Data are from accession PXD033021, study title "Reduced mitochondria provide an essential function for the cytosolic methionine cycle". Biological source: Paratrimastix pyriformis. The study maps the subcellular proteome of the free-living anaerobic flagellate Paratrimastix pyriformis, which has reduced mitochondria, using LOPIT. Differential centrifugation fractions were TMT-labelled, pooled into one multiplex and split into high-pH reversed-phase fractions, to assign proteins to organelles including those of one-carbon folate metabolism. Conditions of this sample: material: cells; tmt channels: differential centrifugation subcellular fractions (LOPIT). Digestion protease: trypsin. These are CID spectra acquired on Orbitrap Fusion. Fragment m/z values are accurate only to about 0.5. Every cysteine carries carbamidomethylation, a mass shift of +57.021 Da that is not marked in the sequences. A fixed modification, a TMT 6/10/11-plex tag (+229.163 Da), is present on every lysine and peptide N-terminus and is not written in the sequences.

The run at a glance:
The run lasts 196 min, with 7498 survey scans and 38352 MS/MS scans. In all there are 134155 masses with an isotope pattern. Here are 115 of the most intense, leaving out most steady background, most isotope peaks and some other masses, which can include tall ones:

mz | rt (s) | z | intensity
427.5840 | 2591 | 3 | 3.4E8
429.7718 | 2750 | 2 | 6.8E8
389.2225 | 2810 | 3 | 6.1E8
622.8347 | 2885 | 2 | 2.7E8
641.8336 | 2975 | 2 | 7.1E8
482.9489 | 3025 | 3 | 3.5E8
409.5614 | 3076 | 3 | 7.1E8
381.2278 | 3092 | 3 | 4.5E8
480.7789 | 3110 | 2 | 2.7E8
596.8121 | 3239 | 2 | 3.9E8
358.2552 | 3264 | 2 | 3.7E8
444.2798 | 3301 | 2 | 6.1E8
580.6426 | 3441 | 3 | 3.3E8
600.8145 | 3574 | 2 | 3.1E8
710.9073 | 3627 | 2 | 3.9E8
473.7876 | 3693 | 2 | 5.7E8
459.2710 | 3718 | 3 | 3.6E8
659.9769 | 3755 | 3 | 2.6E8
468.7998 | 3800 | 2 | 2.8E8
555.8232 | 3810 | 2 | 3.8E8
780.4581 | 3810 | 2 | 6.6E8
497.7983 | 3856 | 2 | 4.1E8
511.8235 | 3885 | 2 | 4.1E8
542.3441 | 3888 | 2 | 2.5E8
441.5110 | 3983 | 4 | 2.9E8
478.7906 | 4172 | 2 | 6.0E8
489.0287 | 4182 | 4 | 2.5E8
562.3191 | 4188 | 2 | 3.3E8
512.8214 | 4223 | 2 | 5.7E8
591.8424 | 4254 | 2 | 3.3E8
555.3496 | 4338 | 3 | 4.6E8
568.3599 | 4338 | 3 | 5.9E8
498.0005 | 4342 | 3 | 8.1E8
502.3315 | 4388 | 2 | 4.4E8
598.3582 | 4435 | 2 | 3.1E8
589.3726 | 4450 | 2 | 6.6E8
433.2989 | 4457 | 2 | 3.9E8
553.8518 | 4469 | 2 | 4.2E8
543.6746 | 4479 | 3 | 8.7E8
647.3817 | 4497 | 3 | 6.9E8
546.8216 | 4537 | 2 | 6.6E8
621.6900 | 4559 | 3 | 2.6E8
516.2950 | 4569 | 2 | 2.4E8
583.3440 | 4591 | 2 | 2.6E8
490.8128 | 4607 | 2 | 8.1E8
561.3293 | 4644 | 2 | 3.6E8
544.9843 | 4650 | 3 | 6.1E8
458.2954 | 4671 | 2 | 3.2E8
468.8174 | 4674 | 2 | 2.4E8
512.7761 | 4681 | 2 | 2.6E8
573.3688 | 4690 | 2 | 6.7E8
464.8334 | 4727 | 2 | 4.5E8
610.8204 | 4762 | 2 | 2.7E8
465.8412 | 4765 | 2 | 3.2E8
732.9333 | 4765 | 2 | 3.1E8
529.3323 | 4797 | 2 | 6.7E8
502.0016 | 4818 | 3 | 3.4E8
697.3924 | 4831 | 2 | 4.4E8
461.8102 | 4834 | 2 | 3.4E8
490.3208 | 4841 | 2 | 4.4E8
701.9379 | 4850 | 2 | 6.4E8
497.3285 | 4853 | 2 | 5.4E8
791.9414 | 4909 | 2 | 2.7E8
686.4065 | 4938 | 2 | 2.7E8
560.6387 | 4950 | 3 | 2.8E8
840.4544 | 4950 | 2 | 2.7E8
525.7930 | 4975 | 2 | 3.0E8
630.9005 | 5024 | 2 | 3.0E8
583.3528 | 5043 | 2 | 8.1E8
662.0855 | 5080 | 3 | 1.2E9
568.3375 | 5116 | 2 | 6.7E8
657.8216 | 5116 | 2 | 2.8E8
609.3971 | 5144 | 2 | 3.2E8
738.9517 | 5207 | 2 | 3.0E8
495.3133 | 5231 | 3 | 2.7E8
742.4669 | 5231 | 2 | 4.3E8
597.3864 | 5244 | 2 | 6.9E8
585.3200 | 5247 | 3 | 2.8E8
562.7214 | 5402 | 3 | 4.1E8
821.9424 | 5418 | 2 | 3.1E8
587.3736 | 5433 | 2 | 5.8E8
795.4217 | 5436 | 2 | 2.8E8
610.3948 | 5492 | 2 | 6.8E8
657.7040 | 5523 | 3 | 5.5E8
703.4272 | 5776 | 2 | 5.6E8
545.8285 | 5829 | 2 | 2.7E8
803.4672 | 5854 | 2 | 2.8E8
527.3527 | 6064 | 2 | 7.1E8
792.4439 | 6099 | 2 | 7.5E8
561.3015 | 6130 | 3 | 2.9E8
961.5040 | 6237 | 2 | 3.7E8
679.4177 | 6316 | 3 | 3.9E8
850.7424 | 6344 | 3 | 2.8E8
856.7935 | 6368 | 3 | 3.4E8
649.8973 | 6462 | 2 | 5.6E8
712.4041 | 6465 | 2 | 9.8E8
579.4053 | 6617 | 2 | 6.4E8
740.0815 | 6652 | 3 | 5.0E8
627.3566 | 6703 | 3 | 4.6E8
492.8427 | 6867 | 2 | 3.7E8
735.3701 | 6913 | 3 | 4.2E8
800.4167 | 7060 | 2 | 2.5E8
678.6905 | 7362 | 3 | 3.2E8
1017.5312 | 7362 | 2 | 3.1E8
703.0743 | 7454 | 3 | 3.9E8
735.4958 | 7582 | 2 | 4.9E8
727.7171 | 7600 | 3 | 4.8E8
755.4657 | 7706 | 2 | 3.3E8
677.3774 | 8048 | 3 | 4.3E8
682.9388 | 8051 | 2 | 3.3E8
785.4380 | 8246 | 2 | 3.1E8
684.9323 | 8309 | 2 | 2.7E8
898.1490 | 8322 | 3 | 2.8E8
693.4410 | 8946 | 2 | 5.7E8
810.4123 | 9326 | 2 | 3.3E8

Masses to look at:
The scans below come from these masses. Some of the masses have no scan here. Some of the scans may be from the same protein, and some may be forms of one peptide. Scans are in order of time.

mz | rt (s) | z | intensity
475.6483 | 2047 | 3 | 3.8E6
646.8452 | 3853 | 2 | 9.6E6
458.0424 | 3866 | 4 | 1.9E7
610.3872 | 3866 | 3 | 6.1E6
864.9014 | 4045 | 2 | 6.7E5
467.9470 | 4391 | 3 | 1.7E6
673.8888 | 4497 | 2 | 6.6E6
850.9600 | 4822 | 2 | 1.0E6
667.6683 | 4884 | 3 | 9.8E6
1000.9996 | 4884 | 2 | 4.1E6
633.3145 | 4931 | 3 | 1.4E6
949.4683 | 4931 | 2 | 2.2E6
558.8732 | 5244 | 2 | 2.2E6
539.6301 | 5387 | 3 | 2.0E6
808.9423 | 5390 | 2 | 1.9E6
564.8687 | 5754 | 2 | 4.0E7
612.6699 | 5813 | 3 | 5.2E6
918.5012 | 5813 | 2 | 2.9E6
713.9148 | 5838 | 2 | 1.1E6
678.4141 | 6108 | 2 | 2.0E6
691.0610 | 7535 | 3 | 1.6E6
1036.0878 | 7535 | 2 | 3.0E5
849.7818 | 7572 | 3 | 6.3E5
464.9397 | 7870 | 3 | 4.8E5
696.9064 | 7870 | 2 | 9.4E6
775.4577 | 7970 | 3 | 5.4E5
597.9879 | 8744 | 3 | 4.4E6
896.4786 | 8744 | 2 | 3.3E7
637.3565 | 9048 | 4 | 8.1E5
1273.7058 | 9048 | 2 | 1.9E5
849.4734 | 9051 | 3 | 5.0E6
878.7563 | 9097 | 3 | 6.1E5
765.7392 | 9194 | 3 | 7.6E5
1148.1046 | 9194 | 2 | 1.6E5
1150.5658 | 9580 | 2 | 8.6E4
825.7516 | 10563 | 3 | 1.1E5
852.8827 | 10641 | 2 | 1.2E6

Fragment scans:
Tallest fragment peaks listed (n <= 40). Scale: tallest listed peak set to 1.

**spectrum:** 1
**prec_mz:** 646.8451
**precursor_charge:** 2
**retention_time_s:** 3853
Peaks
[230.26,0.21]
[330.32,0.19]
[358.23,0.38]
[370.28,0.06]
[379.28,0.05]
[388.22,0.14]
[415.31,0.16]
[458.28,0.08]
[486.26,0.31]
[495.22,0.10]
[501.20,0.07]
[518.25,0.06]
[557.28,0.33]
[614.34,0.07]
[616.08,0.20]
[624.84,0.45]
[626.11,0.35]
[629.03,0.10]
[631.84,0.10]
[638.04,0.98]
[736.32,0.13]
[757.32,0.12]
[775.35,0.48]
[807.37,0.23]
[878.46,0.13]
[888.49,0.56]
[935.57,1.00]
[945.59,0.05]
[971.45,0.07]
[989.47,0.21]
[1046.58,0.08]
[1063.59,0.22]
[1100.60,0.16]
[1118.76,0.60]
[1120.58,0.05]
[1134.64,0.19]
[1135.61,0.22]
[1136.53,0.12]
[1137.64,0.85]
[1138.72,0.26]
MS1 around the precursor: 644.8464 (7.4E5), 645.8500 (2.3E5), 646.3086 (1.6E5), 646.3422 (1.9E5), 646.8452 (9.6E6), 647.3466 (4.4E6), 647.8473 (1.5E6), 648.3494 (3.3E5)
Match: QGAASMLTER, probability 99%
Protein: Glucosamine-6-phosphate deaminase (PAPYR_5649, A0ABQ8UHG3)
Fragment annotation: 935.57 y9+, 638.04 prec-H2O++, 888.49 b7+, 775.35 b6+, 358.23 b1+, 557.28 b4+, 486.26 b3+, 807.37 y7+, 989.47 b8+, 330.32 a1+, 1100.60 b9-H2O+, 415.31 b2+, 388.22 y3-NH3+, 878.46 y8+, 736.32 y6+, 757.32 b6-H2O+, 458.28 a3+, 971.45 b8-H2O+, 501.20 y4-NH3+, 518.25 y4+

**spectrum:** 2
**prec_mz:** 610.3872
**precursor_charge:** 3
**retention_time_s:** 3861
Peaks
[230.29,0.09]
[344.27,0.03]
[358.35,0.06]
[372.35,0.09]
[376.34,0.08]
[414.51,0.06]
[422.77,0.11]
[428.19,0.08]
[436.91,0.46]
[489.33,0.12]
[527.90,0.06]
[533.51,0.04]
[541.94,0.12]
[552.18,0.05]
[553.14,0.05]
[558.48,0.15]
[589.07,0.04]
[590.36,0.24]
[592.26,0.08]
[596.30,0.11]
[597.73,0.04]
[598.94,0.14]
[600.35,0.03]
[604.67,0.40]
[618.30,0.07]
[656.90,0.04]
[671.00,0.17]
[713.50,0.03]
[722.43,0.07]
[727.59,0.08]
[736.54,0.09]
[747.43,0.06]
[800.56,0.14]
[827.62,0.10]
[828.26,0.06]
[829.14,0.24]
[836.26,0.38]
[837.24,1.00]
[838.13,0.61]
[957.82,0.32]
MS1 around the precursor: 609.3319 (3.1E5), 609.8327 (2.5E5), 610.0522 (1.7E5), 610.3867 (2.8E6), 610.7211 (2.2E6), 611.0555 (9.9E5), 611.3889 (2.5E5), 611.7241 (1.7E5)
Match: RKEPLEELK, probability 99%
Protein: Glucosamine-6-phosphate deaminase (PAPYR_5649, A0ABQ8UHG3)
Fragment annotation: 436.91 b3++, 604.67 prec-H2O+++, 957.82 y6+, 671.00 b7++, 489.33 y2+, 541.94 b5++, 372.35 b2++, 727.59 b8++, 376.34 y1+, 722.43 y8++, 618.30 y3+, 747.43 y4+, 713.50 y8-H2O++, 600.35 y3-H2O+

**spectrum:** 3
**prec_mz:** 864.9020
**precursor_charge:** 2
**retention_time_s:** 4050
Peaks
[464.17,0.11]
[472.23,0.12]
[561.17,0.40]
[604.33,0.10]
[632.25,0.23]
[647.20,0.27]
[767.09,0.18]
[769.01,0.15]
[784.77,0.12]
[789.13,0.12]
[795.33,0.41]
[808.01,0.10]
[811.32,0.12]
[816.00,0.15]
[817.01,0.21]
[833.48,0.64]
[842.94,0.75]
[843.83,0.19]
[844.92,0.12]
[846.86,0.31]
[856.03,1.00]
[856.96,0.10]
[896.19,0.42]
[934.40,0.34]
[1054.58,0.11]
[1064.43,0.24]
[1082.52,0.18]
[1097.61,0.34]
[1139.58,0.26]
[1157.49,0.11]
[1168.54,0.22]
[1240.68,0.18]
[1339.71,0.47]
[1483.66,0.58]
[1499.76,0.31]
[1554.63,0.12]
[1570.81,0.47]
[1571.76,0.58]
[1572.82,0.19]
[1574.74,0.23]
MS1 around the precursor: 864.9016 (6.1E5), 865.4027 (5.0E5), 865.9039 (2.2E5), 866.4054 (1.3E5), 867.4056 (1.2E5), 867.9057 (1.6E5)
Match: CGNAYTWGTNEAR, probability 99%
Protein: Choice-of-anchor D domain (PAPYR_2452, A0ABQ8URC5)
Fragment annotation: 856.03 prec-H2O++, 833.48 y7+, 1483.66 b11+, 1339.71 y12+, 896.19 b6+, 795.33 b5+, 561.17 b3+, 1097.61 y9+, 934.40 y8+, 647.20 y6+, 1139.58 b8+, 1064.43 b7-H2O+, 632.25 b4+, 1168.54 y10+, 1240.68 b9+, 1082.52 b7+, 1554.63 b12+, 472.23 y4-NH3+, 1054.58 a7+, 604.33 a4+

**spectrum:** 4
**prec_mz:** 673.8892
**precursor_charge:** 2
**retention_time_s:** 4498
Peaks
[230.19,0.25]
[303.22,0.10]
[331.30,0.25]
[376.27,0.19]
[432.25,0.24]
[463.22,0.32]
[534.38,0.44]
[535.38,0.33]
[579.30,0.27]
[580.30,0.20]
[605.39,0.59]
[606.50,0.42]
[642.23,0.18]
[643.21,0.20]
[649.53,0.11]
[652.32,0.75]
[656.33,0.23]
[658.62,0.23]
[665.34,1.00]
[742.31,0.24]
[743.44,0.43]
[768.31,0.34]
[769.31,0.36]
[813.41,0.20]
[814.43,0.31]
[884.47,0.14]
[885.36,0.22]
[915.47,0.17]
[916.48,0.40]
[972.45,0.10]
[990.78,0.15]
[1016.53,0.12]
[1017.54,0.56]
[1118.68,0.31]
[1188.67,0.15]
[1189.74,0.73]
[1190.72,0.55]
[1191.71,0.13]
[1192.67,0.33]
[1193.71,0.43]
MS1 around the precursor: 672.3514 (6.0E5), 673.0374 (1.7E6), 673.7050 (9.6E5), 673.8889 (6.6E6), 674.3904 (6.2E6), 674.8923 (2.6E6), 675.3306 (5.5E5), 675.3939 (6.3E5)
Match: TTFYAASK, probability 99%
Protein: Short chain dehydrogenase (PAPYR_3278, A0ABQ8UN79)
Fragment annotation: 605.39 y4+, 534.38 y3+, 768.31 y5+, 463.22 y2+, 579.30 b3+, 331.30 b1+, 742.31 b4+, 432.25 b2+, 813.41 b5+, 376.27 y1+, 915.47 y6+, 884.47 b6+, 1016.53 y7+, 303.22 a1+

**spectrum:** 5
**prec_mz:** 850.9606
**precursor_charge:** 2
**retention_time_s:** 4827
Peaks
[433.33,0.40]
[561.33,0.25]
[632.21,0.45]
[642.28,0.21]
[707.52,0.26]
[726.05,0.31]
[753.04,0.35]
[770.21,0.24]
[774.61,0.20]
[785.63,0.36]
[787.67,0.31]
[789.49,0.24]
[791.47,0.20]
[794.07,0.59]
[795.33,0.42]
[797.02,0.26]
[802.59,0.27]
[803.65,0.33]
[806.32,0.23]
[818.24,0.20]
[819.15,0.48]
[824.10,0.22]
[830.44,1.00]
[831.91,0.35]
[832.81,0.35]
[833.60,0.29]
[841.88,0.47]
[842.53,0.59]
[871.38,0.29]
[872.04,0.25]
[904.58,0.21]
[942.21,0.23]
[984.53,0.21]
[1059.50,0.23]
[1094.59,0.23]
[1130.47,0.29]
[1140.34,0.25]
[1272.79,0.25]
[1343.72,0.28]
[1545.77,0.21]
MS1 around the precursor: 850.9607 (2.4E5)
Match: QAAAANDLGGIEVSR, probability 80%
Protein: Glucosamine-6-phosphate deaminase (PAPYR_5649, A0ABQ8UHG3), if the peptide is right
Fragment annotation: 830.44 y8+, 841.88 prec-H2O++, 1130.47 y11+, 871.38 b7+, 1343.72 y14+, 1272.79 y13+, 1059.50 y10+, 642.28 b5+, 984.53 b8+

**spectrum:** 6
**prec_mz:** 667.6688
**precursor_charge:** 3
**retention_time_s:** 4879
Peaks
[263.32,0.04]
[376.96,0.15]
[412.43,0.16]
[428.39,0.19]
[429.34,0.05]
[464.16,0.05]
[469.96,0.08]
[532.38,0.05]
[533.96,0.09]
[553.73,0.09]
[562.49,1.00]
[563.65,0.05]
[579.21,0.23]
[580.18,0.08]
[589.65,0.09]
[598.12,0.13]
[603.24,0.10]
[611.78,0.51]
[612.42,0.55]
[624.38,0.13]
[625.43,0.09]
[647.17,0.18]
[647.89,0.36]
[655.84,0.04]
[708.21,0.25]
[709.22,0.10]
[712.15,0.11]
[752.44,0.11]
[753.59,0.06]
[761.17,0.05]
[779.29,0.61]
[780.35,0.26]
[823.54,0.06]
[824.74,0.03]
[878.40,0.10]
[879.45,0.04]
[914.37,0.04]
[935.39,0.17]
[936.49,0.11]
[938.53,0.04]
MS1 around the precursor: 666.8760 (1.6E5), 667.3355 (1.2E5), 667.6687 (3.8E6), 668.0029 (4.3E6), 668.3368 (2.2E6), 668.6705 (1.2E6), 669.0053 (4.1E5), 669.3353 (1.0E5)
Match: VVPVQADQGVAEDCER, probability 99%
Protein: Short chain dehydrogenase (PAPYR_3278, A0ABQ8UN79)
Fragment annotation: 562.49 b9++, 779.29 y6+, 611.78 b10++, 780.35 y6+ isotope, 708.21 y5+, 579.21 y4+, 428.39 b2+, 935.39 y8+, 412.43 b6++, 376.96 b5++, 624.38 b4+, 752.44 b5+, 712.15 b12++, 936.49 y8+ isotope, 709.22 y5+ isotope, 878.40 y7+, 589.65 y10++, 533.96 b8++, 469.96 b7++, 580.18 y4+ isotope, 823.54 b6+, 753.59 b5+ isotope, 532.38 y9++, 464.16 y3+, 429.34 b2+ isotope, 938.53 b7+, 879.45 y7+ isotope

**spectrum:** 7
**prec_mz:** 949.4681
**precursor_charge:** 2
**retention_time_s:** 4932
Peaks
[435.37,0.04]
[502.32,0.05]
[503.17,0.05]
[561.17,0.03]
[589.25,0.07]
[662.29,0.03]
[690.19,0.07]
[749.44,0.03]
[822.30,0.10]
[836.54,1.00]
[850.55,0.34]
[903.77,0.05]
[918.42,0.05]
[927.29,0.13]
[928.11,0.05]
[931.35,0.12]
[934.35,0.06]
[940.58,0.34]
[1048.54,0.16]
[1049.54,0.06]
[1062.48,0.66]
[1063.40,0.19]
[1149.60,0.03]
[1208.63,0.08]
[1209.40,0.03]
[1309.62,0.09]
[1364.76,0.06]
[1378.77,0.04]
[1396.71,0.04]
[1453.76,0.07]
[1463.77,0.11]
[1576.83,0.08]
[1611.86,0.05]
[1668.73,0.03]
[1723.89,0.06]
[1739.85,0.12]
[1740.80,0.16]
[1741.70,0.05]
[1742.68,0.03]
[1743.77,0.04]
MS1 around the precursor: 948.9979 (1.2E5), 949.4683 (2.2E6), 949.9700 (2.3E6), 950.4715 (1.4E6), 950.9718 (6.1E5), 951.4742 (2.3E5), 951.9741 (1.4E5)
Match: GGTGSTCPDSGSAVLFR, probability 99%
Protein: Choice-of-anchor D domain (PAPYR_2452, A0ABQ8URC5)
Fragment annotation: 836.54 y8+, 1062.48 b9+, 940.58 prec-H2O++, 850.55 b7+, 1063.40 b9+ isotope, 1048.54 y10+, 1463.77 b14+, 822.30 a7+, 1309.62 y12+, 1576.83 b15+, 1208.63 y11+, 1453.76 y14+, 589.25 b5+, 1364.76 b13+, 1049.54 y10+ isotope, 1723.89 b16+, 1611.86 y16+, 502.32 b4+, 435.37 y3+, 1378.77 y13-H2O+, 1396.71 y13+, 1149.60 b10+, 662.29 a6+, 749.44 y7+

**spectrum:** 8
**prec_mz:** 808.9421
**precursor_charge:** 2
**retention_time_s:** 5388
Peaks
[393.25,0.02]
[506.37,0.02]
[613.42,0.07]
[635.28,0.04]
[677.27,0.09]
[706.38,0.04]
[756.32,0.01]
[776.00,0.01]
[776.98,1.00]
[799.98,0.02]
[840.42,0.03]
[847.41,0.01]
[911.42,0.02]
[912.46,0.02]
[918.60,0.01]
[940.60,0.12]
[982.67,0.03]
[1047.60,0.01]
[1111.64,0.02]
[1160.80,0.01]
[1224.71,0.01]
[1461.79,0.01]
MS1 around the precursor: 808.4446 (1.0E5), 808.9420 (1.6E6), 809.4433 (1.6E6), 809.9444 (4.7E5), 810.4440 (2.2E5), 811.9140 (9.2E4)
Match: YLEAAYPGM[Oxidation]K, probability 99%
Protein: Glucosamine-6-phosphate deaminase (PAPYR_5649, A0ABQ8UHG3)
Fragment annotation: 940.60 b6+, 677.27 y4+, 635.28 b3+, 706.38 b4+, 840.42 y5+, 982.67 y7+, 912.46 a6+, 799.98 prec-H2O++, 393.25 b1+

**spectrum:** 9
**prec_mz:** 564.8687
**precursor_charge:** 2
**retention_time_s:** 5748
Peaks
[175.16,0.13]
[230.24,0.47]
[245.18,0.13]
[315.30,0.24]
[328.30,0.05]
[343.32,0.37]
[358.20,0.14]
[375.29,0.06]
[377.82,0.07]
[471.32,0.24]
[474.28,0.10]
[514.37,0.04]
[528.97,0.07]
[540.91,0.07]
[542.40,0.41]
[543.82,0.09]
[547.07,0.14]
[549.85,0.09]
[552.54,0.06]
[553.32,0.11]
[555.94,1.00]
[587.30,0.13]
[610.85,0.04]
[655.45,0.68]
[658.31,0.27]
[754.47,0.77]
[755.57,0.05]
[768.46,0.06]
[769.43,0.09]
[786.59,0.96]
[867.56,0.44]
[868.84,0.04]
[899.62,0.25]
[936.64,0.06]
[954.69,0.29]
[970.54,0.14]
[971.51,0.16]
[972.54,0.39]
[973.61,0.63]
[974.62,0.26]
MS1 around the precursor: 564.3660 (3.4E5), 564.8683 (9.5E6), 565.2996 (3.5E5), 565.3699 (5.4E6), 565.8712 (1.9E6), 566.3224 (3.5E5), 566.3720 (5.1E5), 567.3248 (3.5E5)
Match: IQAIVLSR, probability 99%
Protein: Glucosamine-6-phosphate deaminase (PAPYR_5649, A0ABQ8UHG3)
Fragment annotation: 555.94 prec-H2O++, 786.59 y7+, 754.47 b5+, 655.45 b4+, 867.56 b6+, 542.40 b3+, 343.32 b1+, 954.69 b7+, 658.31 y6+, 315.30 a1+, 471.32 b2+, 358.20 y3-NH3+, 587.30 y5+, 245.18 y2-NH3+, 175.16 y1+, 474.28 y4+, 769.43 y7-NH3+, 375.29 y3+, 768.46 y7-H2O+, 936.64 b7-H2O+, 755.57 b5+ isotope, 514.37 a3+

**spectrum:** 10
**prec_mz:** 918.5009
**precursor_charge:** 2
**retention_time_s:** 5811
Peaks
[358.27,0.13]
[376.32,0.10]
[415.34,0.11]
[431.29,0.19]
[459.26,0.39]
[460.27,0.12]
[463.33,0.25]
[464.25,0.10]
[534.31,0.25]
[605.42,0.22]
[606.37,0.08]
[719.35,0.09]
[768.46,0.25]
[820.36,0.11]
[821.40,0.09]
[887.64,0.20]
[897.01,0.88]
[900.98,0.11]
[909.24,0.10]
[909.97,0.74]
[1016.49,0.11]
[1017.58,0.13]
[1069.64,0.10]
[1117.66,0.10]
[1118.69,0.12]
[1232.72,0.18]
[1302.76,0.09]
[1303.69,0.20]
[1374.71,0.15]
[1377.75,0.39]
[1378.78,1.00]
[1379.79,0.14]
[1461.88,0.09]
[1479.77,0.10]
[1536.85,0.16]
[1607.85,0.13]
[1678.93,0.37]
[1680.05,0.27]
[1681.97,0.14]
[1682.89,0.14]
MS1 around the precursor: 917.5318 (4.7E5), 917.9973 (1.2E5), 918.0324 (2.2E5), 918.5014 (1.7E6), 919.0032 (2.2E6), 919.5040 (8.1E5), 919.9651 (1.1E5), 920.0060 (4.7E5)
Relative to scan 4, this peptide measures about 489.22 Da heavier. Recurring here: scan 4's y1+, y2+, y3+, y4+, y5+ and y7+. Moved by the same mass: scan 4's b1+ to 820.36 (b6+ here), b5+ to 1302.76 (b10+ here).
Match: AGTPYTTFYAASK, probability 99%
Protein: Short chain dehydrogenase (PAPYR_3278, A0ABQ8UN79)
Fragment annotation: 909.97 prec-H2O++, 1377.75 y10+, 459.26 b3+, 463.33 y2+, 768.46 y5+, 534.31 y3+, 605.42 y4+, 431.29 a3+, 358.27 b2+, 460.27 b3+ isotope, 1016.49 y7+, 820.36 b6+, 376.32 y1+, 1117.66 y8+, 464.25 y2+ isotope, 1302.76 b10+, 719.35 b5+, 606.37 y4+ isotope

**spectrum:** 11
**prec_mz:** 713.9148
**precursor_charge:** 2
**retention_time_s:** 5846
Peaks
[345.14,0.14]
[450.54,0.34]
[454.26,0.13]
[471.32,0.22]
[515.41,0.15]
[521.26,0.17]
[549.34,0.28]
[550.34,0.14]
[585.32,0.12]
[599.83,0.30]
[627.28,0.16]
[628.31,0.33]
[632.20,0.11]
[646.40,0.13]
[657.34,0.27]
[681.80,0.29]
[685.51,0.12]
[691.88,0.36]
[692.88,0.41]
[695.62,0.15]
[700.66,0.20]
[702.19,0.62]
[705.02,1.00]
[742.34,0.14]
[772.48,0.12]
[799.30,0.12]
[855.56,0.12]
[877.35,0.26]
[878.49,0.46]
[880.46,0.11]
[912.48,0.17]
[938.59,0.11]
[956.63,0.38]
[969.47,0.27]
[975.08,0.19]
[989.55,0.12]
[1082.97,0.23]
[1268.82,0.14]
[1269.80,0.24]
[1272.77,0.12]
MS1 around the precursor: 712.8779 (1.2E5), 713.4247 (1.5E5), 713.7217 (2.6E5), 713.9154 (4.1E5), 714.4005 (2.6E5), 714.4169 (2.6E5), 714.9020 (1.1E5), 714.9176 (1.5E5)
Match: DLGINLTPAQR, probability 99%
Protein: Calcyphosin protein (PAPYR_9772, A0ABQ8U7I7)
Fragment annotation: 705.02 prec-H2O++, 956.63 b7+, 628.31 b4+, 969.47 y9+, 471.32 y4+, 912.48 y8+, 515.41 b3+, 345.14 b1+, 742.34 b5+, 454.26 y4-NH3+, 799.30 y7+, 685.51 y6+, 855.56 b6+, 938.59 b7-H2O+

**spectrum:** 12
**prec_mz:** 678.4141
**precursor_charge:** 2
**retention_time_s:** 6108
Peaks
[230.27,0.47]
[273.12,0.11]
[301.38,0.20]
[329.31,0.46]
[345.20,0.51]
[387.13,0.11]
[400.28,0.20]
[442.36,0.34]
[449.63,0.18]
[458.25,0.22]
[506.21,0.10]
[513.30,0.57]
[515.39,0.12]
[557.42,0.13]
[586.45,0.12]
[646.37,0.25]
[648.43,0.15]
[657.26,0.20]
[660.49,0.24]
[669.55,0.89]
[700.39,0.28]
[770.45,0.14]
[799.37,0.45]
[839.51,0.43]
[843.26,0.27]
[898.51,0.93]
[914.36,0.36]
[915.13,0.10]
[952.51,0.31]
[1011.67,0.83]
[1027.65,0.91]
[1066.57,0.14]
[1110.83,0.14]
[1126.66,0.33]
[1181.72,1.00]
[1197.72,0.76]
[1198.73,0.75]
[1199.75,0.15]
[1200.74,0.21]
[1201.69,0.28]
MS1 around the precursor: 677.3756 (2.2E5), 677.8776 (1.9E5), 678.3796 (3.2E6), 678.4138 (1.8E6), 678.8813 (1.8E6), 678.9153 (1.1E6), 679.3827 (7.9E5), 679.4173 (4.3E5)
Match: DLGANVVLVAR, probability 99%
Protein: Short chain dehydrogenase (PAPYR_3278, A0ABQ8UN79)
Fragment annotation: 1181.72 b10+, 898.51 y9+, 669.55 prec-H2O++, 1011.67 y10+, 345.20 y3+ or b1+, 799.37 b6+, 700.39 b5+, 458.25 y4+ or b2+, 770.45 y7+, 557.42 y5+, 586.45 b4+, 515.39 b3+

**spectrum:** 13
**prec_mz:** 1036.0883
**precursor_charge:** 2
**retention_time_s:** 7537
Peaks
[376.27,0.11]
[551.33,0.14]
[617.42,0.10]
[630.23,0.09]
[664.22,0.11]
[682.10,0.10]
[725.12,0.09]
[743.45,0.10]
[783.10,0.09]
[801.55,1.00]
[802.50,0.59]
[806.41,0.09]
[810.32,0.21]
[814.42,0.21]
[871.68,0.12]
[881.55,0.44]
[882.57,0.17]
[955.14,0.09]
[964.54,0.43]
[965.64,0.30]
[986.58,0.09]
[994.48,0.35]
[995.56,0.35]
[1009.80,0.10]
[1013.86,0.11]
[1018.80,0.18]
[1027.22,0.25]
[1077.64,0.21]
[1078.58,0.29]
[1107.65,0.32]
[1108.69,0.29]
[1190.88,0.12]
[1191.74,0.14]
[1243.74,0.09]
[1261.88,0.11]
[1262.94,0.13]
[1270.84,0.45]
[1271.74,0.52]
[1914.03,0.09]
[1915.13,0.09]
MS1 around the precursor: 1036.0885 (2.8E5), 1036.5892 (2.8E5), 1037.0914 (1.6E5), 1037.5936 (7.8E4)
Match: GYTMQAILYPSGAIK, probability 99%
Protein: Choice-of-anchor D domain (PAPYR_2452, A0ABQ8URC5)
Fragment annotation: 801.55 y6+, 802.50 y6+ isotope, 1270.84 b9+, 881.55 b6+, 964.54 y7+, 994.48 b7+, 1107.65 b8+, 965.64 y7+ isotope, 1027.22 prec-H2O++, 810.32 b5+, 1077.64 y8+, 882.57 b6+ isotope, 551.33 b3+, 1190.88 y9+, 1261.88 y10+, 376.27 y1+, 664.22 b4-H2O+, 682.10 b4+, 617.42 y4+, 1243.74 y10-H2O+

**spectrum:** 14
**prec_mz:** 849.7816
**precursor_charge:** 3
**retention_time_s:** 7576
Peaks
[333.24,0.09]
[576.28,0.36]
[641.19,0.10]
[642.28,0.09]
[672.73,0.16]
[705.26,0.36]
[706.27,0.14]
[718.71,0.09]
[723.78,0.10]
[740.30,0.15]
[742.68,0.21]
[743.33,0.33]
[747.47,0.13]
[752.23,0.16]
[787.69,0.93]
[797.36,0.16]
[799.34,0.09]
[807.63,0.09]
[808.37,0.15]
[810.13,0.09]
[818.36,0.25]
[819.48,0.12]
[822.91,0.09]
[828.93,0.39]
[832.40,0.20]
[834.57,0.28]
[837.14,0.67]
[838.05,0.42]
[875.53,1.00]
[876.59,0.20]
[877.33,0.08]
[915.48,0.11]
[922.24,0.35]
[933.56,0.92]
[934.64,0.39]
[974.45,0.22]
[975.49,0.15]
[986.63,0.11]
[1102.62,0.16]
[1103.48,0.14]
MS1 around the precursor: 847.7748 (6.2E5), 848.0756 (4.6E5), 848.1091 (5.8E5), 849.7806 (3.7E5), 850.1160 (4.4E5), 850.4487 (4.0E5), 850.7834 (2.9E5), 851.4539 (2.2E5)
Match: LQYLSVPAGDATGAVGIEN[Deamidated]GAGTR, probability 75%
Protein: Choice-of-anchor D domain (PAPYR_2452, A0ABQ8URC5), if the peptide is right
Fragment annotation: 875.53 y9+, 787.69 b14++, 933.56 b6+, 837.14 b15++, 934.64 b6+ isotope, 705.26 y7+, 576.28 y6+, 922.24 b17++, 834.57 b5+, 818.36 y8+, 974.45 y10+, 876.59 y9+ isotope, 1102.62 y12+, 752.23 b13++, 808.37 y18++, 975.49 y10+ isotope, 706.27 y7+ isotope, 1103.48 y12+ isotope, 747.47 b4+, 819.48 y8+ isotope, 915.48 b6-H2O+, 986.63 b18++, 723.78 y16++ or b12++, 333.24 y3+

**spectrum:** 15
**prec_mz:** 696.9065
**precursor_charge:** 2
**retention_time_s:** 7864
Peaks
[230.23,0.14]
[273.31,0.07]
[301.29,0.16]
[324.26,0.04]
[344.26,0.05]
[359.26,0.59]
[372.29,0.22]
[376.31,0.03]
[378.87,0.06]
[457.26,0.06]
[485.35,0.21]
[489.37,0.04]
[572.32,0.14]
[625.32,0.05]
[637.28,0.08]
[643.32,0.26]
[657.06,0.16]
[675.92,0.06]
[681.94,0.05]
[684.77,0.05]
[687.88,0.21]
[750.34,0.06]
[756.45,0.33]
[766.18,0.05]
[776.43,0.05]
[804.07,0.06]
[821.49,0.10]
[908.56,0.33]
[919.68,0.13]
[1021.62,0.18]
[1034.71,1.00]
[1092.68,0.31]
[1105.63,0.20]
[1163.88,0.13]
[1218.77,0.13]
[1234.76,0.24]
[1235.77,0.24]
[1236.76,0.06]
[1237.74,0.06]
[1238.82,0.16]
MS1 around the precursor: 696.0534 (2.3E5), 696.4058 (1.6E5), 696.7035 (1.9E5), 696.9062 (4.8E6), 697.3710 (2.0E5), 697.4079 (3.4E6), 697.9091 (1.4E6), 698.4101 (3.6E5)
Match: AALSALYDALR, probability 99%
Protein: Short chain dehydrogenase (PAPYR_3278, A0ABQ8UN79)
Fragment annotation: 1034.71 b8+, 359.26 y3+, 908.56 y8+, 756.45 b6+, 1092.68 y10+, 643.32 b5+, 372.29 b2+, 485.35 b3+, 687.88 prec-H2O++, 1105.63 b9+, 1021.62 y9+, 301.29 b1+, 572.32 b4+, 919.68 b7+, 1218.77 b10+, 821.49 y7+, 637.28 y5+, 273.31 a1+, 750.34 y6+, 625.32 b5-H2O+, 344.26 a2+

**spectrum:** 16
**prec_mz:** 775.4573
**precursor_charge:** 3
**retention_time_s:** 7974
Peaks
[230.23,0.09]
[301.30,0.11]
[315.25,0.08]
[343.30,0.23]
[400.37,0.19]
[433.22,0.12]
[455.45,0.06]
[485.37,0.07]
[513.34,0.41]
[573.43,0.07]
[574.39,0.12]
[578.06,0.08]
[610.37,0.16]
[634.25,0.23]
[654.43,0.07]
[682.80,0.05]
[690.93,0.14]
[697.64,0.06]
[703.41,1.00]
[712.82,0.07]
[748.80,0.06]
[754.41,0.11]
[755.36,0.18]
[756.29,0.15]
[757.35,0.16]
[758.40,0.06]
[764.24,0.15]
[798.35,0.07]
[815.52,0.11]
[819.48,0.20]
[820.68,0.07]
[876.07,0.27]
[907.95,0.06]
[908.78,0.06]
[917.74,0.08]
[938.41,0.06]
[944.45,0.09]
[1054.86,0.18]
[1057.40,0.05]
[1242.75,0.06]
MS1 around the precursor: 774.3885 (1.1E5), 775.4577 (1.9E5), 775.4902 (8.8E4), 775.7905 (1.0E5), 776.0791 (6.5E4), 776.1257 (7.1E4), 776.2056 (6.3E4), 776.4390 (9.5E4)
Match: RDVEPISQLLEQIKPT, probability 99%
Protein: Glucosamine-6-phosphate deaminase (PAPYR_5649, A0ABQ8UHG3)
Fragment annotation: 703.41 b14+++, 513.34 b7++, 876.07 b13++, 634.25 b9++, 819.48 b12++, 1054.86 b14++, 755.36 b11++, 690.93 b10++, 574.39 y3+, 815.52 y5+, 944.45 y6+, 578.06 b8++, 1057.40 y7+

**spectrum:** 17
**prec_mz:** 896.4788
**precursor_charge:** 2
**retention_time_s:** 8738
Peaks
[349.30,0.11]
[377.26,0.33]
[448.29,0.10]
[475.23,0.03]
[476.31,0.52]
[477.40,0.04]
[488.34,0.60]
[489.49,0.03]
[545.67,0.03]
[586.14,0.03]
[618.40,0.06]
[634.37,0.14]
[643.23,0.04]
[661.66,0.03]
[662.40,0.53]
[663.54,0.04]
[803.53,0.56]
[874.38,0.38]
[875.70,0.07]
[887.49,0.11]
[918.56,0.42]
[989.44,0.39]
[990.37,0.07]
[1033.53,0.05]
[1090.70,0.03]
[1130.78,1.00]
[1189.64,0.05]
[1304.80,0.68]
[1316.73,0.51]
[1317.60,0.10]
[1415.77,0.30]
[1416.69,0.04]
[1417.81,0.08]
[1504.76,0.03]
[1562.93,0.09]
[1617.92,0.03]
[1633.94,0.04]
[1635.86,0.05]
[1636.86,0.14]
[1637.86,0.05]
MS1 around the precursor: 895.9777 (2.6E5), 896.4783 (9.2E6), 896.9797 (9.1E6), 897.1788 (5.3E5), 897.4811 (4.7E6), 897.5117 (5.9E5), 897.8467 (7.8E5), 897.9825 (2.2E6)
Match: FVWPDDTVDLSLR, probability 99%
Protein: Glucosamine-6-phosphate deaminase (PAPYR_5649, A0ABQ8UHG3)
Fragment annotation: 1130.78 y10+, 1304.80 b9+, 488.34 y4+, 803.53 y7+, 662.40 b3+, 476.31 b2+, 1316.73 y11+, 918.56 y8+, 989.44 b6+, 874.38 b5+, 377.26 b1+, 1415.77 y12+, 634.37 a3+, 887.49 prec-H2O++, 349.30 a1+, 1317.60 y11+ isotope, 448.29 a2+, 1417.81 b10+, 990.37 b6+ isotope, 1033.53 y9+, 1189.64 b8+, 663.54 b3+ isotope, 477.40 b2+ isotope, 1416.69 y12+ isotope, 1504.76 b11+, 489.49 y4+ isotope, 1090.70 b7+, 1617.92 b12+

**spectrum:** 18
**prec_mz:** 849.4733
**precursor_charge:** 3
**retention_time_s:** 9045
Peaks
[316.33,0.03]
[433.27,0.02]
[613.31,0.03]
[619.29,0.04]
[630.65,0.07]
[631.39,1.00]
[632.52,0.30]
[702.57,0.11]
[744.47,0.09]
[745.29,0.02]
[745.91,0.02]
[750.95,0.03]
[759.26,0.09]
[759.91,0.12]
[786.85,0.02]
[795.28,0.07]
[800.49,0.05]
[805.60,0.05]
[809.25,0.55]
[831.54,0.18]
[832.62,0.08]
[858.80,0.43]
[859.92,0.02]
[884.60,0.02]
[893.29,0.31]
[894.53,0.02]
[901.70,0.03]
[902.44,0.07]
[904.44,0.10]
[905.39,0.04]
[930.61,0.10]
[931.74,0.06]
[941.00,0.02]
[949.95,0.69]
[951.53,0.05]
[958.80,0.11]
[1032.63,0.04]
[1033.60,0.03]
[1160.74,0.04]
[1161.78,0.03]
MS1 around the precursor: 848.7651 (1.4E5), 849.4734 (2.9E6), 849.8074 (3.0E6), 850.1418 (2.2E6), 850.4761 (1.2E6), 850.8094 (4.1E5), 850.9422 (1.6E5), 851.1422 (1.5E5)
Match: FLEWVQQNEGGVVSLPTGK, probability 99%
Protein: Glucosamine-6-phosphate deaminase (PAPYR_5649, A0ABQ8UHG3)
Fragment annotation: 631.39 y4+, 949.95 b15-H2O++, 809.25 b12++, 858.80 b13++, 893.29 b14-H2O++, 632.52 y4+ isotope, 831.54 y6+, 702.57 b9++, 958.80 b15++, 904.44 b5+, 930.61 y7+, 759.26 b11++, 744.47 y5+, 832.62 y6+ isotope, 931.74 y7+ isotope, 805.60 b4+, 905.39 b5+ isotope, 1160.74 b7+, 619.29 b3+, 1032.63 b6+, 316.33 y4++, 1161.78 b7+ isotope, 613.31 y4-H2O+, 745.29 y5+ isotope, 433.27 y2+

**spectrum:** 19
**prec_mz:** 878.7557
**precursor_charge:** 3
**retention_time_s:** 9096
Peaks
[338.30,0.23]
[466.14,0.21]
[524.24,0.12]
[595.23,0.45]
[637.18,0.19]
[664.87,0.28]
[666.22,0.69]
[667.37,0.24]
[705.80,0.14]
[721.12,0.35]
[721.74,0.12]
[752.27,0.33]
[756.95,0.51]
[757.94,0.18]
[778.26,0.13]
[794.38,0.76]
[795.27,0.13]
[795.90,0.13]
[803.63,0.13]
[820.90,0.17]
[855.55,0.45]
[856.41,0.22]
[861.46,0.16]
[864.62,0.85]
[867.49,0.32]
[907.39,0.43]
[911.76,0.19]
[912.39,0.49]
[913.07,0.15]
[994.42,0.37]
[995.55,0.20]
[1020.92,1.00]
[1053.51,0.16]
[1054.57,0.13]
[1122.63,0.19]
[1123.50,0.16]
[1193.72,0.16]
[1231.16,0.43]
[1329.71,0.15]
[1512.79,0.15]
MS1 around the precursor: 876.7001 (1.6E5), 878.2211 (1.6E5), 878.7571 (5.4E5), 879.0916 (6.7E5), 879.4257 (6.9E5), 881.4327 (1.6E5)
Match: YMLDGPFCDLAQSIQAEQYR, probability 99%
Protein: Glucosamine-6-phosphate deaminase (PAPYR_5649, A0ABQ8UHG3)
Fragment annotation: 1020.92 b16++, 864.62 b13++ or y14++, 794.38 y6+, 666.22 y5+, 756.95 b11++, 595.23 y4+, 855.55 b13-H2O++, 907.39 y7+, 994.42 y8+, 721.12 b10++, 752.27 b4+, 664.87 b9++, 667.37 y5+ isotope, 338.30 y2+, 466.14 y3+, 995.55 y8+ isotope, 637.18 b3+, 1122.63 y9+, 820.90 b12++, 1053.51 b7+, 1123.50 y9+ isotope, 1512.79 b11+, 795.27 y6+ isotope, 1054.57 b7+ isotope, 524.24 b2+

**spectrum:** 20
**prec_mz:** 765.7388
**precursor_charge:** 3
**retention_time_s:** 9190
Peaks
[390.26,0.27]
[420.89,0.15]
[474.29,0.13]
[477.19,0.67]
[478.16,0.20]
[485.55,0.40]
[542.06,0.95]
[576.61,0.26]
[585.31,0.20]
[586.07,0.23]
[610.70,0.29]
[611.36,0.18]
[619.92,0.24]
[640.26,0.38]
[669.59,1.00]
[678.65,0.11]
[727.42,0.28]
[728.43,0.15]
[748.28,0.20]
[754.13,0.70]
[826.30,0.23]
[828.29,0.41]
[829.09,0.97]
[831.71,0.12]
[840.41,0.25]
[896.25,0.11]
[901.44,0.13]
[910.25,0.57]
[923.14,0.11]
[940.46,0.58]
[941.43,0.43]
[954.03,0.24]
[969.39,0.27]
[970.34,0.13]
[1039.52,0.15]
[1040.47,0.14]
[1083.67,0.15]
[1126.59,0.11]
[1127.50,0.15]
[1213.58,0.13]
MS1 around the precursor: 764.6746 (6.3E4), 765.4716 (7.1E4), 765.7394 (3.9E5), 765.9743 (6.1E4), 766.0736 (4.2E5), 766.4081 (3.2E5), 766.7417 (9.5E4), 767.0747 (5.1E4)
Match: MLPGVLELSSVNWYSSQR, probability 99%
Protein: Choice-of-anchor D domain (PAPYR_2452, A0ABQ8URC5)
Fragment annotation: 669.59 b11-H2O++, 542.06 b8++, 477.19 y4+, 940.46 y7+, 910.25 b14++, 941.43 y7+ isotope, 828.29 b13++, 640.26 y5+, 727.42 b5+, 390.26 y3+, 969.39 b7+, 840.41 b6+, 619.92 b10-H2O++, 826.30 y6+, 478.16 y4+ isotope, 585.31 b9++, 1039.52 y8+, 420.89 b6++, 474.29 b2+, 970.34 b7+ isotope, 1213.58 y10+, 1126.59 y9+, 678.65 b11++

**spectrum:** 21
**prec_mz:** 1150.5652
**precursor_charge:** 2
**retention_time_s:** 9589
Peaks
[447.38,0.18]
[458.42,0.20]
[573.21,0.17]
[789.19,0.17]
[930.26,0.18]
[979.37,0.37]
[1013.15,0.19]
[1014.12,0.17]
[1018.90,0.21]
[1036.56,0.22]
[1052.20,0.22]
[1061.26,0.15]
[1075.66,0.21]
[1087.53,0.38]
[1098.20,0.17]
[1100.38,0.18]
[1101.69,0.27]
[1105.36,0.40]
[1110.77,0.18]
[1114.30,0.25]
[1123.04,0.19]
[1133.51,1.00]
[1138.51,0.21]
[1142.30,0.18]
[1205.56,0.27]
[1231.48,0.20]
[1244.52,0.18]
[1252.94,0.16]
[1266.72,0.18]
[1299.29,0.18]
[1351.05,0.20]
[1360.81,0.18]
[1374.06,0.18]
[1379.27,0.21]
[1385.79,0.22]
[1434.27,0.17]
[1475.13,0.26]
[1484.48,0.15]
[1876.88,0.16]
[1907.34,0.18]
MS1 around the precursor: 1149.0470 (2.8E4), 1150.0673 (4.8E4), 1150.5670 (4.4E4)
Match: no reliable match

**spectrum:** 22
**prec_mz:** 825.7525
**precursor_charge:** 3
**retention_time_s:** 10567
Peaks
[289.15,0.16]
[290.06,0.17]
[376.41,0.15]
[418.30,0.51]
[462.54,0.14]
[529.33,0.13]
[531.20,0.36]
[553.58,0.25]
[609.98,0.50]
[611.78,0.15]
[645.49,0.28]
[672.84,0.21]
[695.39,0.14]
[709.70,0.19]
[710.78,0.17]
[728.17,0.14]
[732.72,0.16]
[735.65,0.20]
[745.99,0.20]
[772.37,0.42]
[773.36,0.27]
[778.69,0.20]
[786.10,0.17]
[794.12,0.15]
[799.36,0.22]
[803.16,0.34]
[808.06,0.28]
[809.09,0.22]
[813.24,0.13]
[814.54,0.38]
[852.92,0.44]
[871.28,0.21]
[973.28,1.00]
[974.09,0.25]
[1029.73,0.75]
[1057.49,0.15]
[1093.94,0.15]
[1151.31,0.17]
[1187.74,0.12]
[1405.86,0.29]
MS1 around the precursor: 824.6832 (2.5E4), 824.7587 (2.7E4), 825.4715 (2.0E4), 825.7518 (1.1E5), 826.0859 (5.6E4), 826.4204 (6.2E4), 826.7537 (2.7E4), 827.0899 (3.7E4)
Match: GEMTEEQALAEWVQILEGGR, probability 90%
Protein: Calcyphosin protein (PAPYR_9772, A0ABQ8U7I7)
Fragment annotation: 973.28 b15++, 1029.73 b16++, 418.30 y4+, 609.98 b9++, 772.37 y7+, 531.20 y5+, 803.16 b12++, 645.49 b10++, 871.28 y8+, 709.70 b11++, 1151.31 b19++, 289.15 y3+, 1093.94 b17++, 1057.49 y9+, 529.33 y9++ or b3-H2O+

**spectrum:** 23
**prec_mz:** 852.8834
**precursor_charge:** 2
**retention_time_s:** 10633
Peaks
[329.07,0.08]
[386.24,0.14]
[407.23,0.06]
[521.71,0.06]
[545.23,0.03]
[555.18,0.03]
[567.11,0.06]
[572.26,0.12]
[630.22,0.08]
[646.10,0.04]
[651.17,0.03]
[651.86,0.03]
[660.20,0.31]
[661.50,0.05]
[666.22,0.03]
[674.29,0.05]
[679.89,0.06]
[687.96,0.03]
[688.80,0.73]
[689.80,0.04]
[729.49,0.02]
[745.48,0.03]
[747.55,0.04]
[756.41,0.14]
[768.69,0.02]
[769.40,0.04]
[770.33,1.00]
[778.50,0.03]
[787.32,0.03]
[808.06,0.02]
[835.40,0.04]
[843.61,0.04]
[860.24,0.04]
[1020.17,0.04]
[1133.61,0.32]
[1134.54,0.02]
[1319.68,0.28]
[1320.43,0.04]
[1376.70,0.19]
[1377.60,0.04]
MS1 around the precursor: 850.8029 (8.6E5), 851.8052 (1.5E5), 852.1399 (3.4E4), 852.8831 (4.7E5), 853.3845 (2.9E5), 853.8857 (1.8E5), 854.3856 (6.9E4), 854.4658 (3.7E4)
Match: EWEADCLWGYF, probability 99%
Protein: Glucosamine-6-phosphate deaminase (PAPYR_5649, A0ABQ8UHG3)
Fragment annotation: 1133.61 b7+, 1319.68 b8+, 1376.70 b9+, 386.24 y3+, 572.26 y4+, 329.07 y2+, 674.29 b3+, 860.24 b5+, 1377.60 b9+ isotope, 745.48 b4+, 545.23 b2+, 1134.54 b7+ isotope

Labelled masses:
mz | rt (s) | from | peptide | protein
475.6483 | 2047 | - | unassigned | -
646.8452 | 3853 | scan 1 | QGAASMLTER | Glucosamine-6-phosphate deaminase (A0ABQ8UHG3)
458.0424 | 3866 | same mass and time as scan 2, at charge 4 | RKEPLEELK | Glucosamine-6-phosphate deaminase (A0ABQ8UHG3)
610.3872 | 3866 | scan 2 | RKEPLEELK | Glucosamine-6-phosphate deaminase (A0ABQ8UHG3)
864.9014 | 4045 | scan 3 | CGNAYTWGTNEAR | Choice-of-anchor D domain (A0ABQ8URC5)
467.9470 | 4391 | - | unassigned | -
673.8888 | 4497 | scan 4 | TTFYAASK | Short chain dehydrogenase (A0ABQ8UN79)
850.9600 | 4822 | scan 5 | QAAAANDLGGIEVSR (uncertain) | Glucosamine-6-phosphate deaminase (A0ABQ8UHG3), if the peptide is right
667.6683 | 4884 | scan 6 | VVPVQADQGVAEDCER | Short chain dehydrogenase (A0ABQ8UN79)
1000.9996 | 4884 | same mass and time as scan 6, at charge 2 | VVPVQADQGVAEDCER | Short chain dehydrogenase (A0ABQ8UN79)
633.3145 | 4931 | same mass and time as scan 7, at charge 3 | GGTGSTCPDSGSAVLFR | Choice-of-anchor D domain (A0ABQ8URC5)
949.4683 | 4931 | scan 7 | GGTGSTCPDSGSAVLFR | Choice-of-anchor D domain (A0ABQ8URC5)
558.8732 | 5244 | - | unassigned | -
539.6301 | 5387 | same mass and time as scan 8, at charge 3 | YLEAAYPGM[Oxidation]K | Glucosamine-6-phosphate deaminase (A0ABQ8UHG3)
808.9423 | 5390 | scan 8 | YLEAAYPGM[Oxidation]K | Glucosamine-6-phosphate deaminase (A0ABQ8UHG3)
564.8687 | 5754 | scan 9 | IQAIVLSR | Glucosamine-6-phosphate deaminase (A0ABQ8UHG3)
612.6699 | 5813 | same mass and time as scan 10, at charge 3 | AGTPYTTFYAASK | Short chain dehydrogenase (A0ABQ8UN79)
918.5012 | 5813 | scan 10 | AGTPYTTFYAASK | Short chain dehydrogenase (A0ABQ8UN79)
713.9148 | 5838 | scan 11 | DLGINLTPAQR | Calcyphosin protein (A0ABQ8U7I7)
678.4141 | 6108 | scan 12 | DLGANVVLVAR | Short chain dehydrogenase (A0ABQ8UN79)
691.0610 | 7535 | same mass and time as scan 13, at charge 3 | GYTMQAILYPSGAIK | Choice-of-anchor D domain (A0ABQ8URC5)
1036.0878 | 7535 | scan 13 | GYTMQAILYPSGAIK | Choice-of-anchor D domain (A0ABQ8URC5)
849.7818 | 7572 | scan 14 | LQYLSVPAGDATGAVGIEN[Deamidated]GAGTR (uncertain) | Choice-of-anchor D domain (A0ABQ8URC5), if the peptide is right
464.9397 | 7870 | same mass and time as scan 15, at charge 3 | AALSALYDALR | Short chain dehydrogenase (A0ABQ8UN79)
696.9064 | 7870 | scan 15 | AALSALYDALR | Short chain dehydrogenase (A0ABQ8UN79)
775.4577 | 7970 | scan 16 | RDVEPISQLLEQIKPT | Glucosamine-6-phosphate deaminase (A0ABQ8UHG3)
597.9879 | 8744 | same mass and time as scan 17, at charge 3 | FVWPDDTVDLSLR | Glucosamine-6-phosphate deaminase (A0ABQ8UHG3)
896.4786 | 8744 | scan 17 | FVWPDDTVDLSLR | Glucosamine-6-phosphate deaminase (A0ABQ8UHG3)
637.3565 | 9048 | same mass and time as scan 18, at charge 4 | FLEWVQQNEGGVVSLPTGK | Glucosamine-6-phosphate deaminase (A0ABQ8UHG3)
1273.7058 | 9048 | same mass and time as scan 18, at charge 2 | FLEWVQQNEGGVVSLPTGK | Glucosamine-6-phosphate deaminase (A0ABQ8UHG3)
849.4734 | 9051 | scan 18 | FLEWVQQNEGGVVSLPTGK | Glucosamine-6-phosphate deaminase (A0ABQ8UHG3)
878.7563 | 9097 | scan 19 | YMLDGPFCDLAQSIQAEQYR | Glucosamine-6-phosphate deaminase (A0ABQ8UHG3)
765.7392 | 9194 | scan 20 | MLPGVLELSSVNWYSSQR | Choice-of-anchor D domain (A0ABQ8URC5)
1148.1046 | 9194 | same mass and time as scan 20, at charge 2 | MLPGVLELSSVNWYSSQR | Choice-of-anchor D domain (A0ABQ8URC5)
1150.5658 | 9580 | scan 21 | unassigned | -
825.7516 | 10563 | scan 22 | GEMTEEQALAEWVQILEGGR | Calcyphosin protein (A0ABQ8U7I7)
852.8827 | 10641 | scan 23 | EWEADCLWGYF | Glucosamine-6-phosphate deaminase (A0ABQ8UHG3)

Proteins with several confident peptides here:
- Scans 1, 2, 8, 9, 16, 17, 18, 19 and 23: 9 peptides of Glucosamine-6-phosphate deaminase (PAPYR_5649, A0ABQ8UHG3). These scans cover residues 43-61, 167-179, 190-197, 328-337, 389-397, 586-595, 609-619, 647-662 and 753-772 of its 822 residues. Scan 5 may belong here too.
- Scans 3, 7, 13 and 20: 4 peptides of Choice-of-anchor D domain (PAPYR_2452, A0ABQ8URC5). These scans cover residues 506-518, 881-898, 1435-1451 and 1789-1803 of its 2863 residues. Scan 14 may belong here too.
- Scans 4, 6, 10, 12 and 15: 5 peptides of Short chain dehydrogenase (PAPYR_3278, A0ABQ8UN79). These scans cover residues 64-74, 99-114 and 190-213 of its 317 residues.
- Scans 11 and 22: 2 peptides of Calcyphosin protein (PAPYR_9772, A0ABQ8U7I7). These scans cover residues 48-58 and 130-149 of its 189 residues.